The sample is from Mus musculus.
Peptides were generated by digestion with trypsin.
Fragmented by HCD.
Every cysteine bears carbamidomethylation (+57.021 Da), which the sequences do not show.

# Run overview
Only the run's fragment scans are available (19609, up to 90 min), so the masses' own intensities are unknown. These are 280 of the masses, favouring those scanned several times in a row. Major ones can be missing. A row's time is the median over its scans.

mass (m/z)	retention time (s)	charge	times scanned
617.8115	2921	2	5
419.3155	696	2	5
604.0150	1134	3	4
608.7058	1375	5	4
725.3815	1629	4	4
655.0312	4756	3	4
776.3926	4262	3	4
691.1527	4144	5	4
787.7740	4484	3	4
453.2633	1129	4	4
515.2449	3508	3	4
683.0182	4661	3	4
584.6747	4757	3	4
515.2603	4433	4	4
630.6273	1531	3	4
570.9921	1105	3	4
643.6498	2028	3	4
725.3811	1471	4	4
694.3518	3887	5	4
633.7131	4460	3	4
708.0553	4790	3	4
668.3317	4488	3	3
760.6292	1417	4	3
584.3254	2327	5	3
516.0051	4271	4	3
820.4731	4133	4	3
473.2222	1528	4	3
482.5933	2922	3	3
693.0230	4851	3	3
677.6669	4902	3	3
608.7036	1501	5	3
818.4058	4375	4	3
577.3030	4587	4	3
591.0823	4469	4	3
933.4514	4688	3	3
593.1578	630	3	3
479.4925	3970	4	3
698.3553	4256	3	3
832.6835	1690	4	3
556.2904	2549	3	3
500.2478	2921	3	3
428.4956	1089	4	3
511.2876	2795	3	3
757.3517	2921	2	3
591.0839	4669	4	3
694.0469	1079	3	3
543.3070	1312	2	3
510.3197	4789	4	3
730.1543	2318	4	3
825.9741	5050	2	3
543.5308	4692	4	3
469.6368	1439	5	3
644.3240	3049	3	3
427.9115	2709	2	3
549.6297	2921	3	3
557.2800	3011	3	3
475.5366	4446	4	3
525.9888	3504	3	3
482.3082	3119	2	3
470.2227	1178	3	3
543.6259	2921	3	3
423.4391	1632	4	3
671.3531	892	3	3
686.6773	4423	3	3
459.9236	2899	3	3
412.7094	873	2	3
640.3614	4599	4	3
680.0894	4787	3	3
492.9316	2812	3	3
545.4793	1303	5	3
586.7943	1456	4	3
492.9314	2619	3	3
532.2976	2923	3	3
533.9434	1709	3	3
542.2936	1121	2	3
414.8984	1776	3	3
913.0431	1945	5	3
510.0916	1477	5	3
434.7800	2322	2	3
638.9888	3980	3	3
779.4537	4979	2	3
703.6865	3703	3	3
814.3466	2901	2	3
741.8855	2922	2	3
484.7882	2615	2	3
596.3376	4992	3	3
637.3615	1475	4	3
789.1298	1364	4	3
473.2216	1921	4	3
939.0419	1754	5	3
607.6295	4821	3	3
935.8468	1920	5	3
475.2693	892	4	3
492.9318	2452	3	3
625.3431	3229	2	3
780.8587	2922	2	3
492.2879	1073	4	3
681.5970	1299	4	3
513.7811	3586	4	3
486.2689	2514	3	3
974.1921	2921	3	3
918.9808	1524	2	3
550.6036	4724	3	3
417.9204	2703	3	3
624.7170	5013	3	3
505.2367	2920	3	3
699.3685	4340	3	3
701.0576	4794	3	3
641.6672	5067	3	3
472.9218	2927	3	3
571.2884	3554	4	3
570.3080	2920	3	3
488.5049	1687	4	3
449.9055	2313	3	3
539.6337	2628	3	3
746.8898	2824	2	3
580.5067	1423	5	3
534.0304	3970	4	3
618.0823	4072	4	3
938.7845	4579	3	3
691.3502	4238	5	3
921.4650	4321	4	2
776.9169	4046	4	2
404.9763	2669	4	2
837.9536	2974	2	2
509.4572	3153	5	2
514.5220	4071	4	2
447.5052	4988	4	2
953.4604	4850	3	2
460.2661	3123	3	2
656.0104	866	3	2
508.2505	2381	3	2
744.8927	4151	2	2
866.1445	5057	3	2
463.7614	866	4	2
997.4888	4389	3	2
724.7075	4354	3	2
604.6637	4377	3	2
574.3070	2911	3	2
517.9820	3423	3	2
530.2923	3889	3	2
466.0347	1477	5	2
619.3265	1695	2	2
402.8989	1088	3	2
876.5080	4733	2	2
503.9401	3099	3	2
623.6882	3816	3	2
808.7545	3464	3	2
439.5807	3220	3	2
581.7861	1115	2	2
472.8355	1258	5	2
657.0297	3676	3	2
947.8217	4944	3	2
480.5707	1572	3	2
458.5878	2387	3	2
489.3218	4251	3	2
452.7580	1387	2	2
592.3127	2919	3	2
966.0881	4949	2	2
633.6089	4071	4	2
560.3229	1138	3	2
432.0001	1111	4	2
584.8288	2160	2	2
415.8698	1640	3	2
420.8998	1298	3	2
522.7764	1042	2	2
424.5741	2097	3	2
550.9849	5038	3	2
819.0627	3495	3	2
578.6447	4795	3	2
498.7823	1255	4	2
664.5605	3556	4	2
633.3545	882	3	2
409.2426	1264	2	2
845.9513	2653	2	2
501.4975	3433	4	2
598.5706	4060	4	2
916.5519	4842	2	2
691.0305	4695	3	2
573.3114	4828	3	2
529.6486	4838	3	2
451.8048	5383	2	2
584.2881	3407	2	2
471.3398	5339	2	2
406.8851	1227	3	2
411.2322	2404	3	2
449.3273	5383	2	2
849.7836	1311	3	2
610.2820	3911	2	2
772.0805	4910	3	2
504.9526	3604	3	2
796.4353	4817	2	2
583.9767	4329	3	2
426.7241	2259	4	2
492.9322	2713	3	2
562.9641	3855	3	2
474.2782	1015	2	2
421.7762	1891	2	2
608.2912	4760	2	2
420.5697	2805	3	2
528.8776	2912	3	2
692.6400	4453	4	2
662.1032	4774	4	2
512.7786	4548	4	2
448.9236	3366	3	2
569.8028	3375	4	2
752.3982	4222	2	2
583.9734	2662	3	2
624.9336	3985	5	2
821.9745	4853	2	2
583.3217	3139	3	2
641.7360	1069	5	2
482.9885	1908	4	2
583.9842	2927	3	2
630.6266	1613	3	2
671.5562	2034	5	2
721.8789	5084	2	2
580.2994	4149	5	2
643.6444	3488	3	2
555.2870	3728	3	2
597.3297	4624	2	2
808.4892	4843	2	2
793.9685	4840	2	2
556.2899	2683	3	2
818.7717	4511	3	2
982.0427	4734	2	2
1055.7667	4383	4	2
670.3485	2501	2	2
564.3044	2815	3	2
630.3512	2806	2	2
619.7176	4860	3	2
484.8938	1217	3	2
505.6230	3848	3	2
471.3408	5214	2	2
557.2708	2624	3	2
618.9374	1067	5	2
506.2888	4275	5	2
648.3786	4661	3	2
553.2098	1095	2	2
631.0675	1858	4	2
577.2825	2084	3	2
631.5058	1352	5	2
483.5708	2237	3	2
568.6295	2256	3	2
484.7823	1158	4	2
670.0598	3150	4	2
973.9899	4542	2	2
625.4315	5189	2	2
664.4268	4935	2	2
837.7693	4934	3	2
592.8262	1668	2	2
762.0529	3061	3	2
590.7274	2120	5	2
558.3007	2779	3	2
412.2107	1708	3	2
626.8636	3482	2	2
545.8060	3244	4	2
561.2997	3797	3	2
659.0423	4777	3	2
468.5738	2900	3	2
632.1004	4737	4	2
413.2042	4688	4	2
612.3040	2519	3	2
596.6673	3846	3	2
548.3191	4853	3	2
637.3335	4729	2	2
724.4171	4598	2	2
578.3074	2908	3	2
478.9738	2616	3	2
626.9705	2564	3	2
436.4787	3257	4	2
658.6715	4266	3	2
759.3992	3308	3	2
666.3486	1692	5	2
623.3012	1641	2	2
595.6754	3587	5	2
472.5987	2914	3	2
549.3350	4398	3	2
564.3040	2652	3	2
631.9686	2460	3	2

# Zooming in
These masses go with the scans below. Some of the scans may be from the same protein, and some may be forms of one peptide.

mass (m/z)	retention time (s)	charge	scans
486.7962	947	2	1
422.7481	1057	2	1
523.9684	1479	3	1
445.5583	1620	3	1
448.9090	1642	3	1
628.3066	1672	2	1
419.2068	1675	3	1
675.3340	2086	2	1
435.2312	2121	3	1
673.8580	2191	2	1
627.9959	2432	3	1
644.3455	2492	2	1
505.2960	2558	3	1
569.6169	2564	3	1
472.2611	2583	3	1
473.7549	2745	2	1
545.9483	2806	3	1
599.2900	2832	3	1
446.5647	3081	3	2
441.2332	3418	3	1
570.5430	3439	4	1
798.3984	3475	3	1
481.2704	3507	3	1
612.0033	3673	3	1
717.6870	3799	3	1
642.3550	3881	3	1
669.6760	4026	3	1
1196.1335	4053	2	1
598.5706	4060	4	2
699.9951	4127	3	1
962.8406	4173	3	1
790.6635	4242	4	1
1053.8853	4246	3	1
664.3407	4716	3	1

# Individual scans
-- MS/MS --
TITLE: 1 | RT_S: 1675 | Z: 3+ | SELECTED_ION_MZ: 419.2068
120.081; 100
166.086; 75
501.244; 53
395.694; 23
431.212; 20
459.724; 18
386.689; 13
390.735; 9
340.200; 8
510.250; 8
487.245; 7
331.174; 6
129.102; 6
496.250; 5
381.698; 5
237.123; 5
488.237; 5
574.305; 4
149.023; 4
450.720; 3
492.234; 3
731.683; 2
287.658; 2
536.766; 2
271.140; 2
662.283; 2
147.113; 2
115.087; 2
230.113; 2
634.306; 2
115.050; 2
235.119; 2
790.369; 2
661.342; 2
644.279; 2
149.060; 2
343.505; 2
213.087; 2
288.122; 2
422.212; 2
Assignment: PK[GG]PHSEAGTAF, probability 99%
Explained peaks:
120.081	imm. F
166.086	y1
230.113	internal AGT
235.119	internal PH
237.123	y2
287.658	b4++
331.174	b5++
340.200	b2
386.689	b6-H2O++
395.694	b6++
422.212	b7-H2O++
431.212	b7++
450.720	b8-H2O++
459.724	b8++
501.244	b9-H2O++
510.250	b9++
536.766	b10-H2O++
574.305	b4
661.342	b5

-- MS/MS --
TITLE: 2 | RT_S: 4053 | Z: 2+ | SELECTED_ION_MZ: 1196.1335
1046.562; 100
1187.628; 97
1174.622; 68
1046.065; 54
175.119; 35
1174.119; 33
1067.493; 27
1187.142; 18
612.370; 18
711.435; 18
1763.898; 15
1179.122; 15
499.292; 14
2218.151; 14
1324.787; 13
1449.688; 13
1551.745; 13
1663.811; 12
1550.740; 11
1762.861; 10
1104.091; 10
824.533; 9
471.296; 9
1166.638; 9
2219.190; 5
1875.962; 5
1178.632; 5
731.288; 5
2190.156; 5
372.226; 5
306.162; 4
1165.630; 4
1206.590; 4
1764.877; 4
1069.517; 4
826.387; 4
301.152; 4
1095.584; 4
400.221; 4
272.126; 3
Assignment: KGDVVIVLTGWRPGSGFTNTMR, probability 90%
Explained peaks:
175.119	y1
272.126	internal GDV
301.152	b3
306.162	y2
372.226	a4
400.221	b4
471.296	a5
499.292	b5
612.370	b6
711.435	b7
824.533	b8
826.387	y7
1046.065	y19++
1046.562	y19++ 13C
1067.493	y10
1187.142	p-H2O++
1187.628	p-NH3++
1206.590	y11-NH3
1324.787	b12
1449.688	y13-NH3
1550.740	y14-NH3
1551.745	y14-NH3 13C
1663.811	y15-NH3
1762.861	y16-NH3
1875.962	y17-NH3

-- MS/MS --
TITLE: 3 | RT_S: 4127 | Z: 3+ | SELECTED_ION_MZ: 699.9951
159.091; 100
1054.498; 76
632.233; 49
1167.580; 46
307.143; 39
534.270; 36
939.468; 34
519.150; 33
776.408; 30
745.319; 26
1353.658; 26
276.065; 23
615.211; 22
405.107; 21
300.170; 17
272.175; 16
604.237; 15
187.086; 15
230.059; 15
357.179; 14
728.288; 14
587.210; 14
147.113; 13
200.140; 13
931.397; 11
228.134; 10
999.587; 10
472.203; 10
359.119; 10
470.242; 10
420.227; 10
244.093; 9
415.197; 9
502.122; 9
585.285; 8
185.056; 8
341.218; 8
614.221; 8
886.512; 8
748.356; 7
Assignment: CDENILWLDYK[GG]NICK, probability 99%
Explained peaks:
147.113	y1
159.091	imm. W
200.140	internal NI-CO
228.134	internal NI
244.093	internal EN
272.175	internal LW-CO
276.065	b2
300.170	internal LW
307.143	y2
341.218	internal NIL
357.179	internal ENI
359.119	internal DEN
405.107	b3
415.197	internal WLD
420.227	y3
470.242	y6++
472.203	internal DENI
502.122	b4-NH3
519.150	b4
534.270	y4
604.237	a5
614.221	b5-H2O
615.211	b5-NH3
632.233	b5
728.288	b6-NH3
745.319	b6
776.408	y5
931.397	b7
939.468	y6
1054.498	y7
1167.580	y8
1353.658	y9

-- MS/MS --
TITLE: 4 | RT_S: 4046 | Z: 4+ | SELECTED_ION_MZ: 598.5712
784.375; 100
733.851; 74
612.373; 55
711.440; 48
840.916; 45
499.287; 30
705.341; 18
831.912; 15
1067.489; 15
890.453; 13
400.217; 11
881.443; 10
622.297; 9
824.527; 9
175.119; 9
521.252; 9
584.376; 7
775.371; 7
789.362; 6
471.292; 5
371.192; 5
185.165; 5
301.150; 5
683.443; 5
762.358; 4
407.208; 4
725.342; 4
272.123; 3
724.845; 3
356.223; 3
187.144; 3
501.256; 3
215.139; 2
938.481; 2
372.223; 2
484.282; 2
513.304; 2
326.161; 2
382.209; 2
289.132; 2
The same neutral mass as scan 2, in a different charge state and at about the same time. The peaks in common include scan 2's b3, b4, b5, b6, b7, b8, y1 and y10.
Assignment: KGDVVIVLTGWRPGSGFTNTMR, probability 99%
Explained peaks:
175.119	y1
187.144	internal LT-CO
215.139	internal LT
272.123	internal GDV
289.132	y2-NH3
301.150	b3
356.223	b7++
371.192	internal GDVV
372.223	a4
382.209	b4-H2O
400.217	b4
407.208	y3
471.292	a5
499.287	b5
501.256	internal TGWR
521.252	y4
584.376	a6
612.373	b6
622.297	y5
683.443	a7
705.341	y12++
711.440	b7
724.845	y13-H2O++
725.342	y13-NH3++
733.851	y13++
775.371	y14-H2O++
784.375	y14++
824.527	b8
831.912	y15-H2O++
840.916	y15++
881.443	y16-H2O++
890.453	y16++
938.481	y17-NH3++
1067.489	y10

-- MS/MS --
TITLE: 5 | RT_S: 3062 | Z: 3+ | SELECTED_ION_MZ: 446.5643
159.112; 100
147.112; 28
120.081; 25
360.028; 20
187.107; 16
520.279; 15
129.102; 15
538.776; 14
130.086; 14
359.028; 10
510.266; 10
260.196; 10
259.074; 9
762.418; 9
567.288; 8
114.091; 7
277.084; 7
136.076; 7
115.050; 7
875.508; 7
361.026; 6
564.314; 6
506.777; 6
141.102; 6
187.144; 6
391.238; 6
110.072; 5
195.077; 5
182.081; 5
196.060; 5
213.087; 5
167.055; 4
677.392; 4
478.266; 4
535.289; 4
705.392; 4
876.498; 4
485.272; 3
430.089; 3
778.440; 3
Assignment: SVEM[Oxidation]LK[GG]EMIK, probability 99%
Explained peaks:
129.102	y1-H2O
130.086	y1-NH3
147.112	y1
159.112	a2
187.107	b2
259.074	internal EM[Oxidation]-H2O
260.196	y2
277.084	internal EM[Oxidation]
391.238	y3
485.272	internal LK[GG]E
520.279	y4
567.288	y8-H2O++
762.418	y5
875.508	y6

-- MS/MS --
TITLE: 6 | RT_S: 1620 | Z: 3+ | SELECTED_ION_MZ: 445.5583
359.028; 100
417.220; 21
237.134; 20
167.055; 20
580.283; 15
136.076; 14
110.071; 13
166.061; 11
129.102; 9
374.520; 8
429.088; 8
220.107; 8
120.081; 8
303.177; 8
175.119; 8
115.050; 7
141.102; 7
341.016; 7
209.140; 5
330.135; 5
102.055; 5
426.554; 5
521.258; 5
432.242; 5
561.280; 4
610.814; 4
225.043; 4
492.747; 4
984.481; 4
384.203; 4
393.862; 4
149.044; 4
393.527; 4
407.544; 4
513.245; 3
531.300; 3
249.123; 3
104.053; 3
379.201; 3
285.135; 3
Assignment: VHFEK[GG]YNQR, probability 99%
Explained peaks:
102.055	imm. E
110.071	imm. H
120.081	imm. F
136.076	imm. Y
175.119	y1
209.140	a2
237.134	b2
303.177	y2
384.203	b3
417.220	y3
513.245	b4
580.283	y4

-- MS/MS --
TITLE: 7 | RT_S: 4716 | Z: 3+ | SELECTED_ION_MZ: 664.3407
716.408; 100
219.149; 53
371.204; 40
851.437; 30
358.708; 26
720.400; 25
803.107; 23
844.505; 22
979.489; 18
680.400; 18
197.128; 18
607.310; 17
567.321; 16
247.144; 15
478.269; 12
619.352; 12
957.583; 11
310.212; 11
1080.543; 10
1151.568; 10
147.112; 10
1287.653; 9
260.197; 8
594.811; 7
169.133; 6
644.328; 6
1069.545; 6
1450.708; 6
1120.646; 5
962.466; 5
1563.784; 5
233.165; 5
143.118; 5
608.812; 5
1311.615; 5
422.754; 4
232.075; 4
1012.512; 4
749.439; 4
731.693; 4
Assignment: AGK[GG]PVICATQMLESMIK, probability 99%
Explained peaks:
147.112	y1
260.197	y2
310.212	internal PVI
371.204	b3
478.269	y4
567.321	b5
607.310	y5
680.400	b6
720.400	y6
851.437	y7
962.466	y8-NH3
979.489	y8
1012.512	b9
1080.543	y9
1151.568	y10
1311.615	y11

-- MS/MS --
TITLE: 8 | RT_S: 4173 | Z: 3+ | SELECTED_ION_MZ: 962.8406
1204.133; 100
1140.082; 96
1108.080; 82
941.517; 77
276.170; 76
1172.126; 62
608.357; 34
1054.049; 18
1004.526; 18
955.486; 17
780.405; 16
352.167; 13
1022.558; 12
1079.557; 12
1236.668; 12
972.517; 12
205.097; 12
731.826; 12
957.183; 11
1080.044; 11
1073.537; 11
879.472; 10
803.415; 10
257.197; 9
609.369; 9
Assignment: GFFKKGDVVIVLTGWRPGSGFTNTM[Oxidation]R, probability 60%; else something unlisted, probability 40%
Explained peaks:
205.097	b2
257.197	internal KK
276.170	internal FK
352.167	b3
608.357	b5
780.405	b7
879.472	b8
1004.526	y18++
1054.049	y19++
1108.080	y21-CH4SO++
1140.082	y21++
1172.126	y22-CH4SO++
1204.133	y22++

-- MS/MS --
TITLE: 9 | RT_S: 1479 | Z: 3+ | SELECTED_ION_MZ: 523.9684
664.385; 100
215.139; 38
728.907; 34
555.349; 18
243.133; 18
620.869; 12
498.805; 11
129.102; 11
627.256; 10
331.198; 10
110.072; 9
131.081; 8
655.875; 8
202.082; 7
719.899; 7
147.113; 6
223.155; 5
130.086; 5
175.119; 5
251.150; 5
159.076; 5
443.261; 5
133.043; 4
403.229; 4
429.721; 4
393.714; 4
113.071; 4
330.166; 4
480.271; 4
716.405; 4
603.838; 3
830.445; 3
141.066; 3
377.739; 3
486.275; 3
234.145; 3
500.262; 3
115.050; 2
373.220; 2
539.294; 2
Assignment: LESMIK[GG]KPRPTR, probability 90%; else LESMIKK[GG]PRPTR, probability 5%
Explained peaks (top candidate):
175.119	y1
215.139	a2
243.133	b2
330.166	b3
373.220	y3
377.739	y6++
443.261	y10+++
486.275	y11+++
498.805	y7++
555.349	y8++
620.869	y9++
655.875	y10-NH3++
664.385	y10++
719.899	y11-H2O++
728.907	y11++

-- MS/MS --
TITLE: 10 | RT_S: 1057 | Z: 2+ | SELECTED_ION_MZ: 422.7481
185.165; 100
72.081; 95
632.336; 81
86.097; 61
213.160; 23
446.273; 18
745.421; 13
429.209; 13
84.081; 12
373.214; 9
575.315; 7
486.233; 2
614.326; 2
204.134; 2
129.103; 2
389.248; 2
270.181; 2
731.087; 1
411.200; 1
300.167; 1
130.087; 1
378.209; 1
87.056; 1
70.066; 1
Assignment: VLGEK[GG]GK, probability 99%
Explained peaks:
72.081	imm. V
84.081	imm. K-NH3
86.097	imm. L/I
129.103	y1-H2O
130.087	y1-NH3
185.165	a2
204.134	y2
213.160	b2
270.181	b3
300.167	internal K[GG]G
373.214	y6++
411.200	internal GEK[GG]-H2O
429.209	internal GEK[GG]
446.273	y3
486.233	internal GEK[GG]G
575.315	y4
614.326	y5-H2O
632.336	y5
745.421	y6

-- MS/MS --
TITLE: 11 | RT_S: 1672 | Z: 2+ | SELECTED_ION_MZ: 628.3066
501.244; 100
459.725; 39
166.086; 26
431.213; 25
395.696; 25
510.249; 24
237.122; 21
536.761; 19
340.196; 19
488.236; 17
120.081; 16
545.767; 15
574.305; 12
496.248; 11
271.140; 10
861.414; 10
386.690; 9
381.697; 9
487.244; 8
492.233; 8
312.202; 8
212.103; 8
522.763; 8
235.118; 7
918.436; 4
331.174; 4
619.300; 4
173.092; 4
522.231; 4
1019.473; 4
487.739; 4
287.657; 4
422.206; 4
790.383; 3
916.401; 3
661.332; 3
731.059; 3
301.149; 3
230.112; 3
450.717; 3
The same neutral mass as scan 1, in a different charge state and at about the same time. Recurring here: scan 1's b5, b5++, b6++, b7++, b8++, b9++, y1 and y2.
Assignment: PK[GG]PHSEAGTAF, probability 99%
Explained peaks:
120.081	imm. F
166.086	y1
173.092	internal TA
212.103	internal AGT-H2O
230.112	internal AGT
235.118	internal PH
237.122	y2
301.149	internal AGTA
312.202	a2
331.174	b5++
340.196	b2
386.690	b6-H2O++
395.696	b6++
422.206	b7-H2O++
431.213	b7++
450.717	b8-H2O++
459.725	b8++
501.244	b9-H2O++
510.249	b9++
522.231	internal PHSEA
536.761	b10-H2O++
545.767	b10++
574.305	b4
619.300	p-H2O++
661.332	b5
790.383	b6
861.414	b7
916.401	y9
918.436	b8
1019.473	b9

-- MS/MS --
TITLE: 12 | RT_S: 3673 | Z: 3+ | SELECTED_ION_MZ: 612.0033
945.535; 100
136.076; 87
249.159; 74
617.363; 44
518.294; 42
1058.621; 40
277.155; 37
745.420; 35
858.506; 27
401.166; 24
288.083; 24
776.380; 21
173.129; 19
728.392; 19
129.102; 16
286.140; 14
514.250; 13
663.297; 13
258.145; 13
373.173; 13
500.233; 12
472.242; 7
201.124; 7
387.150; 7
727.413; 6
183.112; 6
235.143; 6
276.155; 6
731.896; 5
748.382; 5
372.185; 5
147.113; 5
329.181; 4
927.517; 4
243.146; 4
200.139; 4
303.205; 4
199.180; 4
Assignment: IYVDDGLISLQVK[GG]EK, probability 99%
Explained peaks:
129.102	y1-H2O
136.076	imm. Y
147.113	y1
173.129	internal IS-CO
183.112	internal IS-H2O
201.124	internal IS
249.159	a2
258.145	y2-H2O
276.155	y2
277.155	b2
286.140	internal DGL
288.083	internal DDG
329.181	internal SLQ
372.185	internal K[GG]E
387.150	internal VDDG
401.166	internal DDGL
518.294	y3
617.363	y4
663.297	b6
727.413	y5-H2O
728.392	y5-NH3
745.420	y5
748.382	a7
776.380	b7
858.506	y6
945.535	y7
1058.621	y8

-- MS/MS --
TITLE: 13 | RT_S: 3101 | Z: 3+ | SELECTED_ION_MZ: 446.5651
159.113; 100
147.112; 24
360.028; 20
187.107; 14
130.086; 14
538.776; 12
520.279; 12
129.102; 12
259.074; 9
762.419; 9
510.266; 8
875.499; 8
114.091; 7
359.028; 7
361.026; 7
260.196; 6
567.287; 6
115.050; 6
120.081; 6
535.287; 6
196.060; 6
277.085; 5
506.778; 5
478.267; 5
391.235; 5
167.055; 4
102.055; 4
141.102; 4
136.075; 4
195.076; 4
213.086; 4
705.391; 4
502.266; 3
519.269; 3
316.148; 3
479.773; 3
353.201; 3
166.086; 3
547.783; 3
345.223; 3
The same precursor as scan 5. Recurring here: scan 5's b2, y1, y2, y3, y4, y5 and y6.
Assignment: SVEM[Oxidation]LK[GG]EMIK, probability 99%
Explained peaks:
102.055	imm. E
129.102	y1-H2O
130.086	y1-NH3
147.112	y1
159.113	a2
187.107	b2
259.074	internal EM[Oxidation]-H2O
260.196	y2
277.085	internal EM[Oxidation]
316.148	b3
391.235	y3
502.266	y4-H2O
520.279	y4
567.287	y8-H2O++
762.419	y5
875.499	y6

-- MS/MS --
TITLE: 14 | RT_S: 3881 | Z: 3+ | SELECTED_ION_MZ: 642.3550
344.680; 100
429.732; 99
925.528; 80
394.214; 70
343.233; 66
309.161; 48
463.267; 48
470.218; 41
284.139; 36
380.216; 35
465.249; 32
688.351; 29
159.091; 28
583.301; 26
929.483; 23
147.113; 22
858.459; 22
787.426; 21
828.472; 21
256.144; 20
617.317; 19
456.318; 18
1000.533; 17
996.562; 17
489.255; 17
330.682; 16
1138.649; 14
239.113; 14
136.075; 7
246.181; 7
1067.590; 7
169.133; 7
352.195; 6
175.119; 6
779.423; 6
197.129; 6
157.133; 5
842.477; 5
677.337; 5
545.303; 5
Assignment: THIHQAVAAAPWWLPVK, probability 99%
Explained peaks:
147.113	y1
159.091	imm. W
169.133	internal PV-CO
197.129	internal PV
239.113	b2
246.181	y2
256.144	internal PW-CO
284.139	internal PW
309.161	b5++
343.233	y3
344.680	b6++
352.195	b3
394.214	b7++
429.732	b8++
456.318	y4
463.267	y7++
465.249	b9++
470.218	internal PWW
489.255	b4
583.301	internal PWWL
617.317	b5
688.351	b6
779.423	internal PWWLPV
787.426	b7
828.472	y6
858.459	b8
925.528	y7
929.483	b9
996.562	y8
1000.533	b10
1067.590	y9
1138.649	y10

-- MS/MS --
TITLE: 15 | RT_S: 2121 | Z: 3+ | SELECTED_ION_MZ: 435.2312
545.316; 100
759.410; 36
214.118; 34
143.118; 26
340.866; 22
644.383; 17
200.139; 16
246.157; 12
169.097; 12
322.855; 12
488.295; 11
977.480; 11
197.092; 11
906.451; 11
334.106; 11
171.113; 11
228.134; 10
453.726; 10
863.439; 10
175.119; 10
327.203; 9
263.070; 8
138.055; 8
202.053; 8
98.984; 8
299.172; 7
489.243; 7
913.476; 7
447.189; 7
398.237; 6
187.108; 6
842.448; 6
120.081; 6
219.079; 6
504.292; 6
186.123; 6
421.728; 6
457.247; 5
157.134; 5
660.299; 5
Assignment: VNLAM[Oxidation]DVGK[GG]AR, probability 99%
Explained peaks:
175.119	y1
186.123	a2
197.092	b2-NH3
200.139	internal NL-CO
214.118	b2
219.079	internal AM[Oxidation]
228.134	internal NL
246.157	y2
263.070	internal M[Oxidation]D
299.172	internal NLA
327.203	b3
334.106	internal AM[Oxidation]D
398.237	b4
421.728	y7-CH4SO++
447.189	internal LAM[Oxidation]D
453.726	y7++
457.247	y8-CH4SO++
488.295	y3
489.243	y8++
545.316	y4
644.383	y5
660.299	b6
759.410	y6
842.448	y7-CH4SO
906.451	y7
977.480	y8

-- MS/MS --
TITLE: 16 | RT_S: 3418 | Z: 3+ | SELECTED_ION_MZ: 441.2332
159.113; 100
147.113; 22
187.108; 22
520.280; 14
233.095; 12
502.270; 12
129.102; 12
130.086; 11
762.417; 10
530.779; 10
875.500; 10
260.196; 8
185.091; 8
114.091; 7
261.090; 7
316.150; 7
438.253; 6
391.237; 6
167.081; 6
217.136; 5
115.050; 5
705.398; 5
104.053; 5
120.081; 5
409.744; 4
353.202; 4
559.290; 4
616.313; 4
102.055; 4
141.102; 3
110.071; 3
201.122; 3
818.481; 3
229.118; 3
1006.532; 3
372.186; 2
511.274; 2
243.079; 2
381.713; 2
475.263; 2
Compared with scan 5, this peptide measures about 15.99 Da lighter. Shared peaks include that scan's b2, y1, y2, y3, y4, y5 and y6.
Assignment: SVEMLK[GG]EMIK, probability 99%
Explained peaks:
102.055	imm. E
104.053	imm. M
129.102	y1-H2O
130.086	y1-NH3
147.113	y1
159.113	a2
187.108	b2
201.122	internal VE-CO
229.118	internal VE
233.095	internal EM-CO
243.079	internal EM-H2O
260.196	y2
261.090	internal EM
316.150	b3
372.186	internal K[GG]E
381.713	y5++
391.237	y3
438.253	y6++
502.270	y4-H2O
520.280	y4
559.290	y8-H2O++
616.313	internal EMLK[GG]
762.417	y5
875.500	y6
1006.532	y7

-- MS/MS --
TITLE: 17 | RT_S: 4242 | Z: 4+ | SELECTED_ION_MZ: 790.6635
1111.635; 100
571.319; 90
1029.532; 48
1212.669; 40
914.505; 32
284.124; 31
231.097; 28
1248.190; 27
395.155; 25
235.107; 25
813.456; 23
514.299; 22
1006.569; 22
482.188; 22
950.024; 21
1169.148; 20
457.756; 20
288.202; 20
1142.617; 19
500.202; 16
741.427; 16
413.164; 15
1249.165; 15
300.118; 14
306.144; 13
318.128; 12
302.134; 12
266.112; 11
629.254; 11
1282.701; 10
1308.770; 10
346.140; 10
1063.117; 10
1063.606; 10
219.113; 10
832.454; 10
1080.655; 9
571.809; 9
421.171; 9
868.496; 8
Assignment: EATESFASDPILYRPVAVALDTK[GG]GPEIR, probability 99%
Explained peaks:
219.113	internal FA
231.097	internal TE
235.107	internal SF
284.124	b3-H2O
288.202	y2
300.118	internal SDP
302.134	b3
306.144	internal SFA
318.128	internal TES
413.164	b4-H2O
421.171	internal FASD
457.756	y7++
500.202	b5-H2O
514.299	y4
571.319	y5
571.809	y9++
741.427	y19+++
813.456	y6
832.454	y22+++
868.496	y15++
914.505	y7
950.024	y16++
1006.569	y17++
1029.532	y8
1063.117	y18++
1111.635	y19++
1142.617	y9
1169.148	y20++
1212.669	y21++
1248.190	y22++

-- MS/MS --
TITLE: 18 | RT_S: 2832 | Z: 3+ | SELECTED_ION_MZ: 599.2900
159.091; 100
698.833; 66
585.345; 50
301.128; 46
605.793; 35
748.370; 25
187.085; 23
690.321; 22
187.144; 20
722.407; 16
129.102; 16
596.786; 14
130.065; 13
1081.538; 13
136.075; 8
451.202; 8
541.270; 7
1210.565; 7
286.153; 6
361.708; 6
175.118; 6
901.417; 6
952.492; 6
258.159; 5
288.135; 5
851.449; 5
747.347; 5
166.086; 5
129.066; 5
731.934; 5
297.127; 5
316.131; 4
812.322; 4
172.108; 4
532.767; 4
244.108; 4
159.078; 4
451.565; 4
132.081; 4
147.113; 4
Assignment: GGWVWEETEHPAK[GG]R, probability 99%
Explained peaks:
159.091	imm. W
175.118	y1
244.108	internal GW
258.159	internal WV-CO
286.153	internal WV
288.135	internal WE-CO
301.128	b3
316.131	internal WE
361.708	y5++
532.767	y8-NH3++
541.270	y8++
585.345	y4
596.786	y9-H2O++
605.793	y9++
690.321	y10-NH3++
698.833	y10++
722.407	y5
748.370	y11++
851.449	y6
952.492	y7
1081.538	y8
1210.565	y9

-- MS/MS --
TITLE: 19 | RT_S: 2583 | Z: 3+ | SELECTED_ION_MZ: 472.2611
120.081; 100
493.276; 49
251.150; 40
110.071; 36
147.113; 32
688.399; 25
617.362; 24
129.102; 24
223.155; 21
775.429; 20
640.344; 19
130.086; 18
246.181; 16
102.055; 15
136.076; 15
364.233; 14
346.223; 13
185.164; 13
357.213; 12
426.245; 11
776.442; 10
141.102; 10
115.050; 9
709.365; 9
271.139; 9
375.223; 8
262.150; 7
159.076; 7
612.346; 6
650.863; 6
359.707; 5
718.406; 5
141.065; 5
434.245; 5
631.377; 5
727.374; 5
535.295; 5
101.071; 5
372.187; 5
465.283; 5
Assignment: HLLEFSAK[GG]EVK, probability 99%
Explained peaks:
102.055	imm. E
110.071	imm. H
120.081	imm. F
129.102	y1-H2O
130.086	y1-NH3
141.065	internal SA-H2O
147.113	y1
159.076	internal SA
223.155	a2
246.181	y2
251.150	b2
346.223	b3-H2O
357.213	y3-H2O
364.233	b3
372.187	internal K[GG]E
375.223	y3
465.283	a4
493.276	b4
612.346	a5
617.362	y4
640.344	b5
688.399	y5
709.365	b6-H2O
727.374	b6
775.429	y6

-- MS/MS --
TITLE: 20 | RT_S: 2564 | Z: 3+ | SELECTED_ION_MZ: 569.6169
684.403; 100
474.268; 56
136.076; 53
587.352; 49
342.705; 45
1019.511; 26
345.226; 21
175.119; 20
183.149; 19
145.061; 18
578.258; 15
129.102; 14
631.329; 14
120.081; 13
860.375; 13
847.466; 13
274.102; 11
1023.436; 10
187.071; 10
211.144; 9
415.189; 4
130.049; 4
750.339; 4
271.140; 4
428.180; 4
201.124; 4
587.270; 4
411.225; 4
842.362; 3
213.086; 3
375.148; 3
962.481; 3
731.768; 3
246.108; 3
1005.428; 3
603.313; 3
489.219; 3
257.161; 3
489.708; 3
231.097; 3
Assignment: SGETAK[GG]GDYPLEAVR, probability 99%
Explained peaks:
136.076	imm. Y
145.061	b2
175.119	y1
183.149	internal PL-CO
187.071	internal GE
211.144	internal PL
213.086	internal ET-H2O
231.097	internal ET
246.108	a3
257.161	y2-NH3
274.102	b3
342.705	y6++
345.226	y3
375.148	b4
411.225	internal PLEA
428.180	b5-H2O
474.268	y4
578.258	internal K[GG]GDY
587.352	y5
631.329	y10++
684.403	y6
842.362	b8-H2O
847.466	y7
860.375	b8
1005.428	b9-H2O
1019.511	y9
1023.436	b9

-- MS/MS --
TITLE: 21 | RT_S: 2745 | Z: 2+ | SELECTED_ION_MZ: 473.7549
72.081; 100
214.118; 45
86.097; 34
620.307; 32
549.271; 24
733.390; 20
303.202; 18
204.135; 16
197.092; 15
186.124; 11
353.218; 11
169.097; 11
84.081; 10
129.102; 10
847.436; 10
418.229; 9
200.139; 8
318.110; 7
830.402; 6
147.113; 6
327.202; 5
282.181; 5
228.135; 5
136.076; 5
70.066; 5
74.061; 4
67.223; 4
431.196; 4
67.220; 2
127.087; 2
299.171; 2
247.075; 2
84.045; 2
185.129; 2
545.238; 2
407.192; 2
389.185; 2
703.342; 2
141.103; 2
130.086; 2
Relative to scan 15, this peptide measures about 357.18 Da lighter. Shared peaks include scan 15's b2 and b3. Moved by the same mass: that scan's y7 to 549.271 (y5 here), y8 to 620.307 (y6 here).
Assignment: VNLAMDVGK, probability 99%
Explained peaks:
72.081	imm. V
84.081	imm. K-NH3
86.097	imm. L/I
129.102	y1-H2O
130.086	y1-NH3
147.113	y1
185.129	internal LA
186.124	a2
197.092	b2-NH3
200.139	internal NL-CO
204.135	y2
214.118	b2
228.135	internal NL
247.075	internal MD
299.171	internal NLA
303.202	y3
318.110	internal AMD
327.202	b3
418.229	y4
431.196	internal LAMD
549.271	y5
620.307	y6
733.390	y7
830.402	y8-NH3
847.436	y8

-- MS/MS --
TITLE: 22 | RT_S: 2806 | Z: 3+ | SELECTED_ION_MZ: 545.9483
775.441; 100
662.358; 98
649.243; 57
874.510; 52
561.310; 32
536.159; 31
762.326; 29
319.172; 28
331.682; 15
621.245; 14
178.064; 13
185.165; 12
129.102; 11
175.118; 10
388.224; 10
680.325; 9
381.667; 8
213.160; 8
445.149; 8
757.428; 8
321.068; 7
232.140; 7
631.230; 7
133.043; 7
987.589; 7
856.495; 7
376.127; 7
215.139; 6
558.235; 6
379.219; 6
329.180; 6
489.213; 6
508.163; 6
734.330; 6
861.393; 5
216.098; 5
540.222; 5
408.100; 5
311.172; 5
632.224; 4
Assignment: CCSGAIIVLTK[GG]SGR, probability 99%
Explained peaks:
133.043	a1
175.118	y1
185.165	internal IV-CO
213.160	internal IV
215.139	internal LT
216.098	internal SGA
232.140	y2
319.172	y3
321.068	b2
329.180	internal SGAI
331.682	y5++
376.127	internal CSGA
379.219	y6-H2O++
388.224	y6++
408.100	b3
508.163	a5
536.159	b5
561.310	y4
621.245	a6
631.230	b6-H2O
649.243	b6
662.358	y5
734.330	a7
757.428	y6-H2O
762.326	b7
775.441	y6
856.495	y7-H2O
861.393	b8
874.510	y7
987.589	y8

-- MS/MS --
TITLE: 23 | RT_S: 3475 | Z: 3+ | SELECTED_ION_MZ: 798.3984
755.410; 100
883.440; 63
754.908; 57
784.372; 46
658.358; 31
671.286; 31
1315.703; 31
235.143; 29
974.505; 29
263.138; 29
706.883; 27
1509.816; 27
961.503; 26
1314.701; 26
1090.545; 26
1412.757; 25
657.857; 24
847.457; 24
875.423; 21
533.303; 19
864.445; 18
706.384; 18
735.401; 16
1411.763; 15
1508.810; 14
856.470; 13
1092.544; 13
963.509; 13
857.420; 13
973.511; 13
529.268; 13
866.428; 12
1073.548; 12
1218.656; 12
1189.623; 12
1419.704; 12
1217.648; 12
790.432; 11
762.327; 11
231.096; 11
Assignment: EK[GG]GADFLVTEVENGGSLGSK[GG]K, probability 30%; else something unlisted, probability 70%
Explained peaks:
529.268	b9-H2O++
533.303	y4
762.327	b6
790.432	y7
847.457	y8
857.420	b7-H2O
875.423	b7
961.503	y9
974.505	b8
1090.545	y10
1189.623	y11
1419.704	y13

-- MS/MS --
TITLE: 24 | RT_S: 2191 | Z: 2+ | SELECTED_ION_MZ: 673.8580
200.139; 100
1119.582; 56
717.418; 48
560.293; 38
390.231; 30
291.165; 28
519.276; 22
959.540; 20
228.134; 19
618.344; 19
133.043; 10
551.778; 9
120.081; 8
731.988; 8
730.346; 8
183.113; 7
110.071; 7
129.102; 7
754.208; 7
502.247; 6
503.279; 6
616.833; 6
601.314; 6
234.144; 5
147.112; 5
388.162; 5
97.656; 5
Assignment: NICK[GG]VVEVGSK, probability 99%
Explained peaks:
129.102	y1-H2O
133.043	imm. C(cam)
147.112	y1
200.139	a2
228.134	b2
234.144	y2
291.165	y3
388.162	b3
390.231	y4
502.247	y5-NH3
519.276	y5
551.778	y9-NH3++
560.293	y9++
601.314	y6-NH3
616.833	y10++
618.344	y6
717.418	y7
959.540	y8
1119.582	y9

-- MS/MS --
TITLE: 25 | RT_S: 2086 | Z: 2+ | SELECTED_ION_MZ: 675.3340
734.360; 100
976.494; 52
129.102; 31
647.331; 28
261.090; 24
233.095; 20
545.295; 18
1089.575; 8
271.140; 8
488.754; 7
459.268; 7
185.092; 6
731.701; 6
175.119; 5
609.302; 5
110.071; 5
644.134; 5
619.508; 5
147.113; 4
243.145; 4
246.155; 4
Assignment: EMIK[GG]SGMNVAR, probability 99%
Explained peaks:
175.119	y1
233.095	a2
246.155	y2
261.090	b2
459.268	y4
488.754	y8++
545.295	y9++
647.331	y6
734.360	y7
976.494	y8
1089.575	y9

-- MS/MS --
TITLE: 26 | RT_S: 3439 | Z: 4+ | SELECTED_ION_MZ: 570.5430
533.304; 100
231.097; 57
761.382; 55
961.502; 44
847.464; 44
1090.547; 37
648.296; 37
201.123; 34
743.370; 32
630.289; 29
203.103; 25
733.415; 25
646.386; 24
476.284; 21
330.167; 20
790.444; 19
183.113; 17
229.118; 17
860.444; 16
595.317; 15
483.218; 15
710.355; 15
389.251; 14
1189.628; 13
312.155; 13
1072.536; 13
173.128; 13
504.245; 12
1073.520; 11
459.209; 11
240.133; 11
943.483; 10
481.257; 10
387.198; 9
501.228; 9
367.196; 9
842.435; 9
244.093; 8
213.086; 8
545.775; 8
Assignment: EKGADFLVTEVENGGSLGSK[GG]K, probability 99%
Explained peaks:
173.128	internal VT-CO
183.113	internal VT-H2O
201.123	internal VT
203.103	internal TE-CO
213.086	internal TE-H2O
229.118	internal EV
231.097	internal TE
240.133	b2-H2O
244.093	internal EN
312.155	internal VTE-H2O
330.167	internal VTE
387.198	internal GSK[GG]
389.251	y2
459.209	internal TEVE
476.284	y3
481.257	b9++
483.218	b5-H2O
501.228	b5
533.304	y4
545.775	b10++
595.317	b11++
630.289	b6-H2O
646.386	y5
648.296	b6
710.355	y13++
733.415	y6
743.370	b7-H2O
761.382	b7
790.444	y7
842.435	b8-H2O
847.464	y8
860.444	b8
943.483	b9-H2O
961.502	b9
1072.536	b10-H2O
1073.520	b10-NH3
1090.547	b10
1189.628	b11

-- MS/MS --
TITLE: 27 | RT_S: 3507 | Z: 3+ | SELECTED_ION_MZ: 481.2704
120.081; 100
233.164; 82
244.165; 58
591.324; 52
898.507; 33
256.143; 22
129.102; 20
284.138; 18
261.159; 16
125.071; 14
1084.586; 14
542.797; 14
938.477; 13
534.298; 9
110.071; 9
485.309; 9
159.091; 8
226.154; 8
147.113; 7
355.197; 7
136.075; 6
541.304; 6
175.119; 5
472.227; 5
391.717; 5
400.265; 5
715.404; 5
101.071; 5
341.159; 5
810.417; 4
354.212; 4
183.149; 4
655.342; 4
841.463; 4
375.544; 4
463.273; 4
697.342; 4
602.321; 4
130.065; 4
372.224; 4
Assignment: LFPWGNK[GG]LQPK, probability 99%
Explained peaks:
101.071	imm. Q
120.081	imm. F
129.102	y1-H2O
147.113	y1
159.091	imm. W
226.154	y2-H2O
233.164	a2
244.165	y2
256.143	internal PW-CO
261.159	b2
284.138	internal PW
341.159	internal PWG
354.212	y3-H2O
355.197	y3-NH3
372.224	y3
485.309	y4
542.797	y8++
591.324	y9++
697.342	b6-H2O
898.507	y7
1084.586	y8

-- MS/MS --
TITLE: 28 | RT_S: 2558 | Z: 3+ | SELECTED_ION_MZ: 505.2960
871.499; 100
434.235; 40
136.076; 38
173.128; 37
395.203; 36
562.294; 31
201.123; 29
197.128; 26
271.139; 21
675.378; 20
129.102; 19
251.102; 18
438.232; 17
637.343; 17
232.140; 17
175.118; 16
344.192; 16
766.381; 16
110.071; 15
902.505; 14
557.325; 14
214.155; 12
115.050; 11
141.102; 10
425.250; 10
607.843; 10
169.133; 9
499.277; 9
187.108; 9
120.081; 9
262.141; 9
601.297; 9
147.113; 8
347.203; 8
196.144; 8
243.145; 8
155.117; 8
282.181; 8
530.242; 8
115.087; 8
Assignment: LSVTK[GG]PVLQSATR, probability 99%
Explained peaks:
169.133	internal PV-CO
173.128	a2
175.118	y1
187.108	internal SV
197.128	internal PV
201.123	b2
282.181	b3-H2O
344.192	internal TK[GG]
347.203	y3
434.235	y4
557.325	y9++
562.294	y5
607.843	y10++
675.378	y6
871.499	y8

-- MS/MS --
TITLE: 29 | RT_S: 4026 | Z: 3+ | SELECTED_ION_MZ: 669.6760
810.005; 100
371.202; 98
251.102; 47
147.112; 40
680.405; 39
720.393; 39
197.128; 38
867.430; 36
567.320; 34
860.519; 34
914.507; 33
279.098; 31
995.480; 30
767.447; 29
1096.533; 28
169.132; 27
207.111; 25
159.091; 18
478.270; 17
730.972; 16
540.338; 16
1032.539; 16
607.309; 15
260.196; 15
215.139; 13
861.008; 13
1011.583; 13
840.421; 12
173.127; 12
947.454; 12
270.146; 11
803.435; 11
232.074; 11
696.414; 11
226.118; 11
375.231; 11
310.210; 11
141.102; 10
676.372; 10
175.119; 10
Compared with scan 7, this peptide measures about 16.01 Da heavier. Recurring here: that scan's b3, b5, b6, y1, y2, y4, y5 and y6. Shifted by that mass: scan 7's y7 to 867.430, y8 to 995.480, y9 to 1096.533.
Assignment: AGK[GG]PVICATQM[Oxidation]LESMIK, probability 99%
Explained peaks:
147.112	y1
169.132	internal PV-CO
197.128	internal PV
226.118	b4-NH3++
232.074	internal CA
260.196	y2
310.210	internal PVI
371.202	b3
478.270	y4
567.320	b5
607.309	y5
680.405	b6
720.393	y6
803.435	y7-CH4SO
867.430	y7
995.480	y8
1032.539	y9-CH4SO
1096.533	y9

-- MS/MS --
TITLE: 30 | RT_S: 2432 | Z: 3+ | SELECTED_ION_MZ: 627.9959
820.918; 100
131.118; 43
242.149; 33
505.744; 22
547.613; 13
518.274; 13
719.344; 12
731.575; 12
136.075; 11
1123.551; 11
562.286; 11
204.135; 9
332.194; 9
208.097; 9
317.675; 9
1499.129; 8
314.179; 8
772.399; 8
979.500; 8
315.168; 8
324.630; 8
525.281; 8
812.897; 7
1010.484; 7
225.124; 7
Assignment: LQPK[GG]GQHYANIWQGK, probability 90%
Explained peaks:
136.075	imm. Y
204.135	y2
225.124	b2-NH3
242.149	b2
315.168	y3-NH3
332.194	y3
518.274	y4
525.281	internal QPK[GG]G
547.613	y13+++
772.399	y12++
820.918	y13++
979.500	y8

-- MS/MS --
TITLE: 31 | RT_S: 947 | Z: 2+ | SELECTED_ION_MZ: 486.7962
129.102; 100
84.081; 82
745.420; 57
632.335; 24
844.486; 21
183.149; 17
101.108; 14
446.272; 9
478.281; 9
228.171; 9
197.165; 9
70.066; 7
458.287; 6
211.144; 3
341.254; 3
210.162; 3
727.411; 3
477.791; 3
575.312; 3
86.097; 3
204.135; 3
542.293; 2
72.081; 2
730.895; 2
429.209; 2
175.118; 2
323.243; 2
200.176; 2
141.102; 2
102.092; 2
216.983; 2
Relative to scan 10, this peptide measures about 128.10 Da heavier. The peaks in common include scan 10's y2, y3, y4, y5 and y6. Shifted by that mass: scan 10's b2 to 341.254 (b3 here).
Assignment: KVLGEK[GG]GK, probability 99%
Explained peaks:
72.081	imm. V
84.081	imm. K-NH3
86.097	imm. L/I
101.108	a1
129.102	y1-H2O
200.176	a2
204.135	y2
210.162	b2-H2O
211.144	b2-NH3
228.171	b2
323.243	b3-H2O
341.254	b3
429.209	internal GEK[GG]
446.272	y3
477.791	p-H2O++
478.281	p-NH3++
542.293	internal LGEK[GG]
575.312	y4
632.335	y5
727.411	y6-H2O
745.420	y6
844.486	y7

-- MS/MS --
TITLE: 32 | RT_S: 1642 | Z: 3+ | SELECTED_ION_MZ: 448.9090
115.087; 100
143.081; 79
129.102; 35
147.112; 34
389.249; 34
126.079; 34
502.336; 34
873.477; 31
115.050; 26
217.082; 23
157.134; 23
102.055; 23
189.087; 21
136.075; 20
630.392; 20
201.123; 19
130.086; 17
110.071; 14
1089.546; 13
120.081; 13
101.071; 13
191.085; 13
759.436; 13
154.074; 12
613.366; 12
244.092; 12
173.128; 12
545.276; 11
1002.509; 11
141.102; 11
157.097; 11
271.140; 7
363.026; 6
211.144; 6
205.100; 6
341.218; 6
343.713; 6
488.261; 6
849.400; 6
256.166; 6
Assignment: AALSENEQLK[GG]K, probability 99%
Explained peaks:
101.071	imm. Q
102.055	imm. E
115.087	a2
129.102	y1-H2O
130.086	y1-NH3
143.081	b2
147.112	y1
173.128	internal LS-CO
189.087	internal SE-CO
201.123	internal LS
217.082	internal SE
244.092	internal EN
256.166	b3
389.249	y2
502.336	y3
545.276	y8++
613.366	y4-NH3
630.392	y4
759.436	y5
873.477	y6
1002.509	y7
1089.546	y8

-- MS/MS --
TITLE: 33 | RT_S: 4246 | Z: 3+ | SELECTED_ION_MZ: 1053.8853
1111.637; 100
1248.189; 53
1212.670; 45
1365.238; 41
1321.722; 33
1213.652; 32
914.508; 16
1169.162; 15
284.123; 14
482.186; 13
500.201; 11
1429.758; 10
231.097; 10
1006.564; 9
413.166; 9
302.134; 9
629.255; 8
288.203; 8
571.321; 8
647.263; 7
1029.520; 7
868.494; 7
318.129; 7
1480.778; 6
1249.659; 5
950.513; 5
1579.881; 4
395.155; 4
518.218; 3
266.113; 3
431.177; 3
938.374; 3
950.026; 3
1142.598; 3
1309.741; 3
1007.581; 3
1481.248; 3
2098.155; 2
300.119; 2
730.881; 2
Same neutral mass as scan 17, at another charge and at about the same time. Recurring here: scan 17's y8, y15++, y16++, y17++, y19++, y20++, y21++ and y22++.
Assignment: EATESFASDPILYRPVAVALDTK[GG]GPEIR, probability 99%
Explained peaks:
231.097	internal TE
284.123	b3-H2O
288.203	y2
300.119	internal SDP
302.134	b3
318.129	internal TES
413.166	b4-H2O
431.177	b4
500.201	b5-H2O
571.321	y5
647.263	b6-H2O
868.494	y15++
914.508	y7
938.374	b9
950.026	y16++
1006.564	y17++
1029.520	y8
1111.637	y19++
1169.162	y20++
1212.670	y21++
1213.652	y10
1248.189	y22++
1321.722	y23++
1365.238	y24++
1429.758	y25++
1579.881	y14

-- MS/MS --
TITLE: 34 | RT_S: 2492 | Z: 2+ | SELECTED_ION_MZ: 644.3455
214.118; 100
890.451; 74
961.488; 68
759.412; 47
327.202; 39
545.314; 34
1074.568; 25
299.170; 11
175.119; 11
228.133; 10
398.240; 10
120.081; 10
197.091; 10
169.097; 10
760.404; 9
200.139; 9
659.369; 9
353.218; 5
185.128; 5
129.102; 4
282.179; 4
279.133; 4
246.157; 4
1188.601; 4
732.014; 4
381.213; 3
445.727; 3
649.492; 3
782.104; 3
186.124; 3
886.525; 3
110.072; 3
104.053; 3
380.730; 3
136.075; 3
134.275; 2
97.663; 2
Compared with scan 15, this peptide measures about 16.00 Da lighter. The peaks in common include scan 15's b2, b3, b4, y1, y2, y4 and y6. Moved by the same mass, divided by the ion's charge: scan 15's y7 to 890.451, y7++ to 445.727, y8 to 961.488.
Assignment: VNLAMDVGK[GG]AR, probability 99%
Explained peaks:
104.053	imm. M
175.119	y1
185.128	internal LA
186.124	a2
197.091	b2-NH3
200.139	internal NL-CO
214.118	b2
228.133	internal NL
246.157	y2
299.170	internal NLA
327.202	b3
381.213	b4-NH3
398.240	b4
445.727	y7++
545.314	y4
759.412	y6
890.451	y7
961.488	y8
1074.568	y9

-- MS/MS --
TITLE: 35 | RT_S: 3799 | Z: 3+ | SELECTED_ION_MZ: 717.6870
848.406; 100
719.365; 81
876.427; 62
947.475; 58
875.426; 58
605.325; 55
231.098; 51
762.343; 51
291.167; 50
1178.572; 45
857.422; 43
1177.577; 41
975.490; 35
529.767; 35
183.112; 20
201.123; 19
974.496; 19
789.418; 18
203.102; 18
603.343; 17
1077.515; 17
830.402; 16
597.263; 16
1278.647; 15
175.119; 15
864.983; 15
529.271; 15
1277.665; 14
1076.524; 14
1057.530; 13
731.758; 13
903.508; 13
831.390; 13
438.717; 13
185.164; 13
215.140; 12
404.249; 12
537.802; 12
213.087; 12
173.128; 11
Assignment: EK[GG]GADFLVTEVENGGSLGSK, probability 99%
Explained peaks:
173.128	internal VT-CO
183.112	internal VT-H2O
201.123	internal VT
203.102	internal TE-CO
213.087	internal TE-H2O
231.098	internal TE
291.167	y3
404.249	y4
529.271	b9-H2O++
529.767	b9-NH3++
597.263	b5-H2O
605.325	y7
719.365	y8
762.343	b6
830.402	y9-H2O
831.390	y9-NH3
848.406	y9
857.422	b7-H2O
875.426	b7
876.427	b7 13C
947.475	y10
974.496	b8
1057.530	b9-H2O
1076.524	y11
1177.577	y12
1178.572	y12 13C

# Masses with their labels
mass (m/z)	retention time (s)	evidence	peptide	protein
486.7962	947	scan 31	KVLGEK[GG]GK	Pkm
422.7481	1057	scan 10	VLGEK[GG]GK	Pkm
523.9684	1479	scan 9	LESMIK[GG]KPRPTR (site uncertain)	Pkm
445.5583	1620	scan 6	VHFEK[GG]YNQR	Pus1
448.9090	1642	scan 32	AALSENEQLK[GG]K	Atf6
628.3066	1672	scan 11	PK[GG]PHSEAGTAF	Pkm
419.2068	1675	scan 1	PK[GG]PHSEAGTAF	Pkm
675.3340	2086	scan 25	EMIK[GG]SGMNVAR	Pkm
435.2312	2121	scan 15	VNLAM[Oxidation]DVGK[GG]AR	Pkm
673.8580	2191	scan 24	NICK[GG]VVEVGSK	Pkm
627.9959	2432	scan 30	LQPK[GG]GQHYANIWQGK	Sumf1
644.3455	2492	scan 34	VNLAMDVGK[GG]AR	Pkm
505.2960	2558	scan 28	LSVTK[GG]PVLQSATR	Atf6
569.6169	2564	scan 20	SGETAK[GG]GDYPLEAVR	Pkm
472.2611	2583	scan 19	HLLEFSAK[GG]EVK	Atf6
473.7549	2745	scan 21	VNLAMDVGK	Pkm
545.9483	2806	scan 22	CCSGAIIVLTK[GG]SGR	Pkm
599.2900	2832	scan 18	GGWVWEETEHPAK[GG]R	Pus1
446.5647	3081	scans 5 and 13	SVEM[Oxidation]LK[GG]EMIK	Pkm
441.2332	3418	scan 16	SVEMLK[GG]EMIK	Pkm
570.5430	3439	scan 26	EKGADFLVTEVENGGSLGSK[GG]K	Pkm
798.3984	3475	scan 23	EK[GG]GADFLVTEVENGGSLGSK[GG]K (only a guess)	Pkm, if the peptide is right
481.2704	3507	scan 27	LFPWGNK[GG]LQPK	Sumf1
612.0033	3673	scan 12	IYVDDGLISLQVK[GG]EK	Pkm
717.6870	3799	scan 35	EK[GG]GADFLVTEVENGGSLGSK	Pkm
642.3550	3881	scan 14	THIHQAVAAAPWWLPVK	Sumf1
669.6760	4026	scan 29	AGK[GG]PVICATQM[Oxidation]LESMIK	Pkm
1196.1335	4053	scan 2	KGDVVIVLTGWRPGSGFTNTMR	Pkm
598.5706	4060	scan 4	KGDVVIVLTGWRPGSGFTNTMR	Pkm
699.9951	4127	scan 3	CDENILWLDYK[GG]NICK	Pkm
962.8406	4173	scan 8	GFFKKGDVVIVLTGWRPGSGFTNTM[Oxidation]R (uncertain)	Pkm, if the peptide is right
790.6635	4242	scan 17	EATESFASDPILYRPVAVALDTK[GG]GPEIR	Pkm
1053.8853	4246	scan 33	EATESFASDPILYRPVAVALDTK[GG]GPEIR	Pkm
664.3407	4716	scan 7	AGK[GG]PVICATQMLESMIK	Pkm

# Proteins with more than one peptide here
- Scans 1, 2, 3, 4, 5, 7, 9, 10, 11, 12, 13, 15, 16, 17, 20, 21, 22, 24, 25, 26, 29, 31, 33, 34 and 35: 18 peptides of Pyruvate kinase PKM (Pkm, P52480). These scans cover residues 2-12, 57-73, 93-120, 152-207, 256-263, 320-342, 362-376, 423-436, 490-500 and 505-526 of its 531 residues. Scans 8 and 23 may belong here too.
- Scans 6 and 18: 2 peptides of Pseudouridylate synthase 1 homolog (Pus1, Q9WU56). These scans cover residues 51-64 and 334-342 of its 423 residues.
- Scans 14, 27 and 30: 3 peptides of Formylglycine-generating enzyme (Sumf1, Q8R0F3). These scans cover residues 166-182 and 241-262 of its 372 residues.
- Scans 19, 28 and 32: 3 peptides of Cyclic AMP-dependent transcription factor ATF-6 alpha (Atf6, F6VAN0). These scans cover residues 273-285, 327-337 and 404-414 of its 656 residues.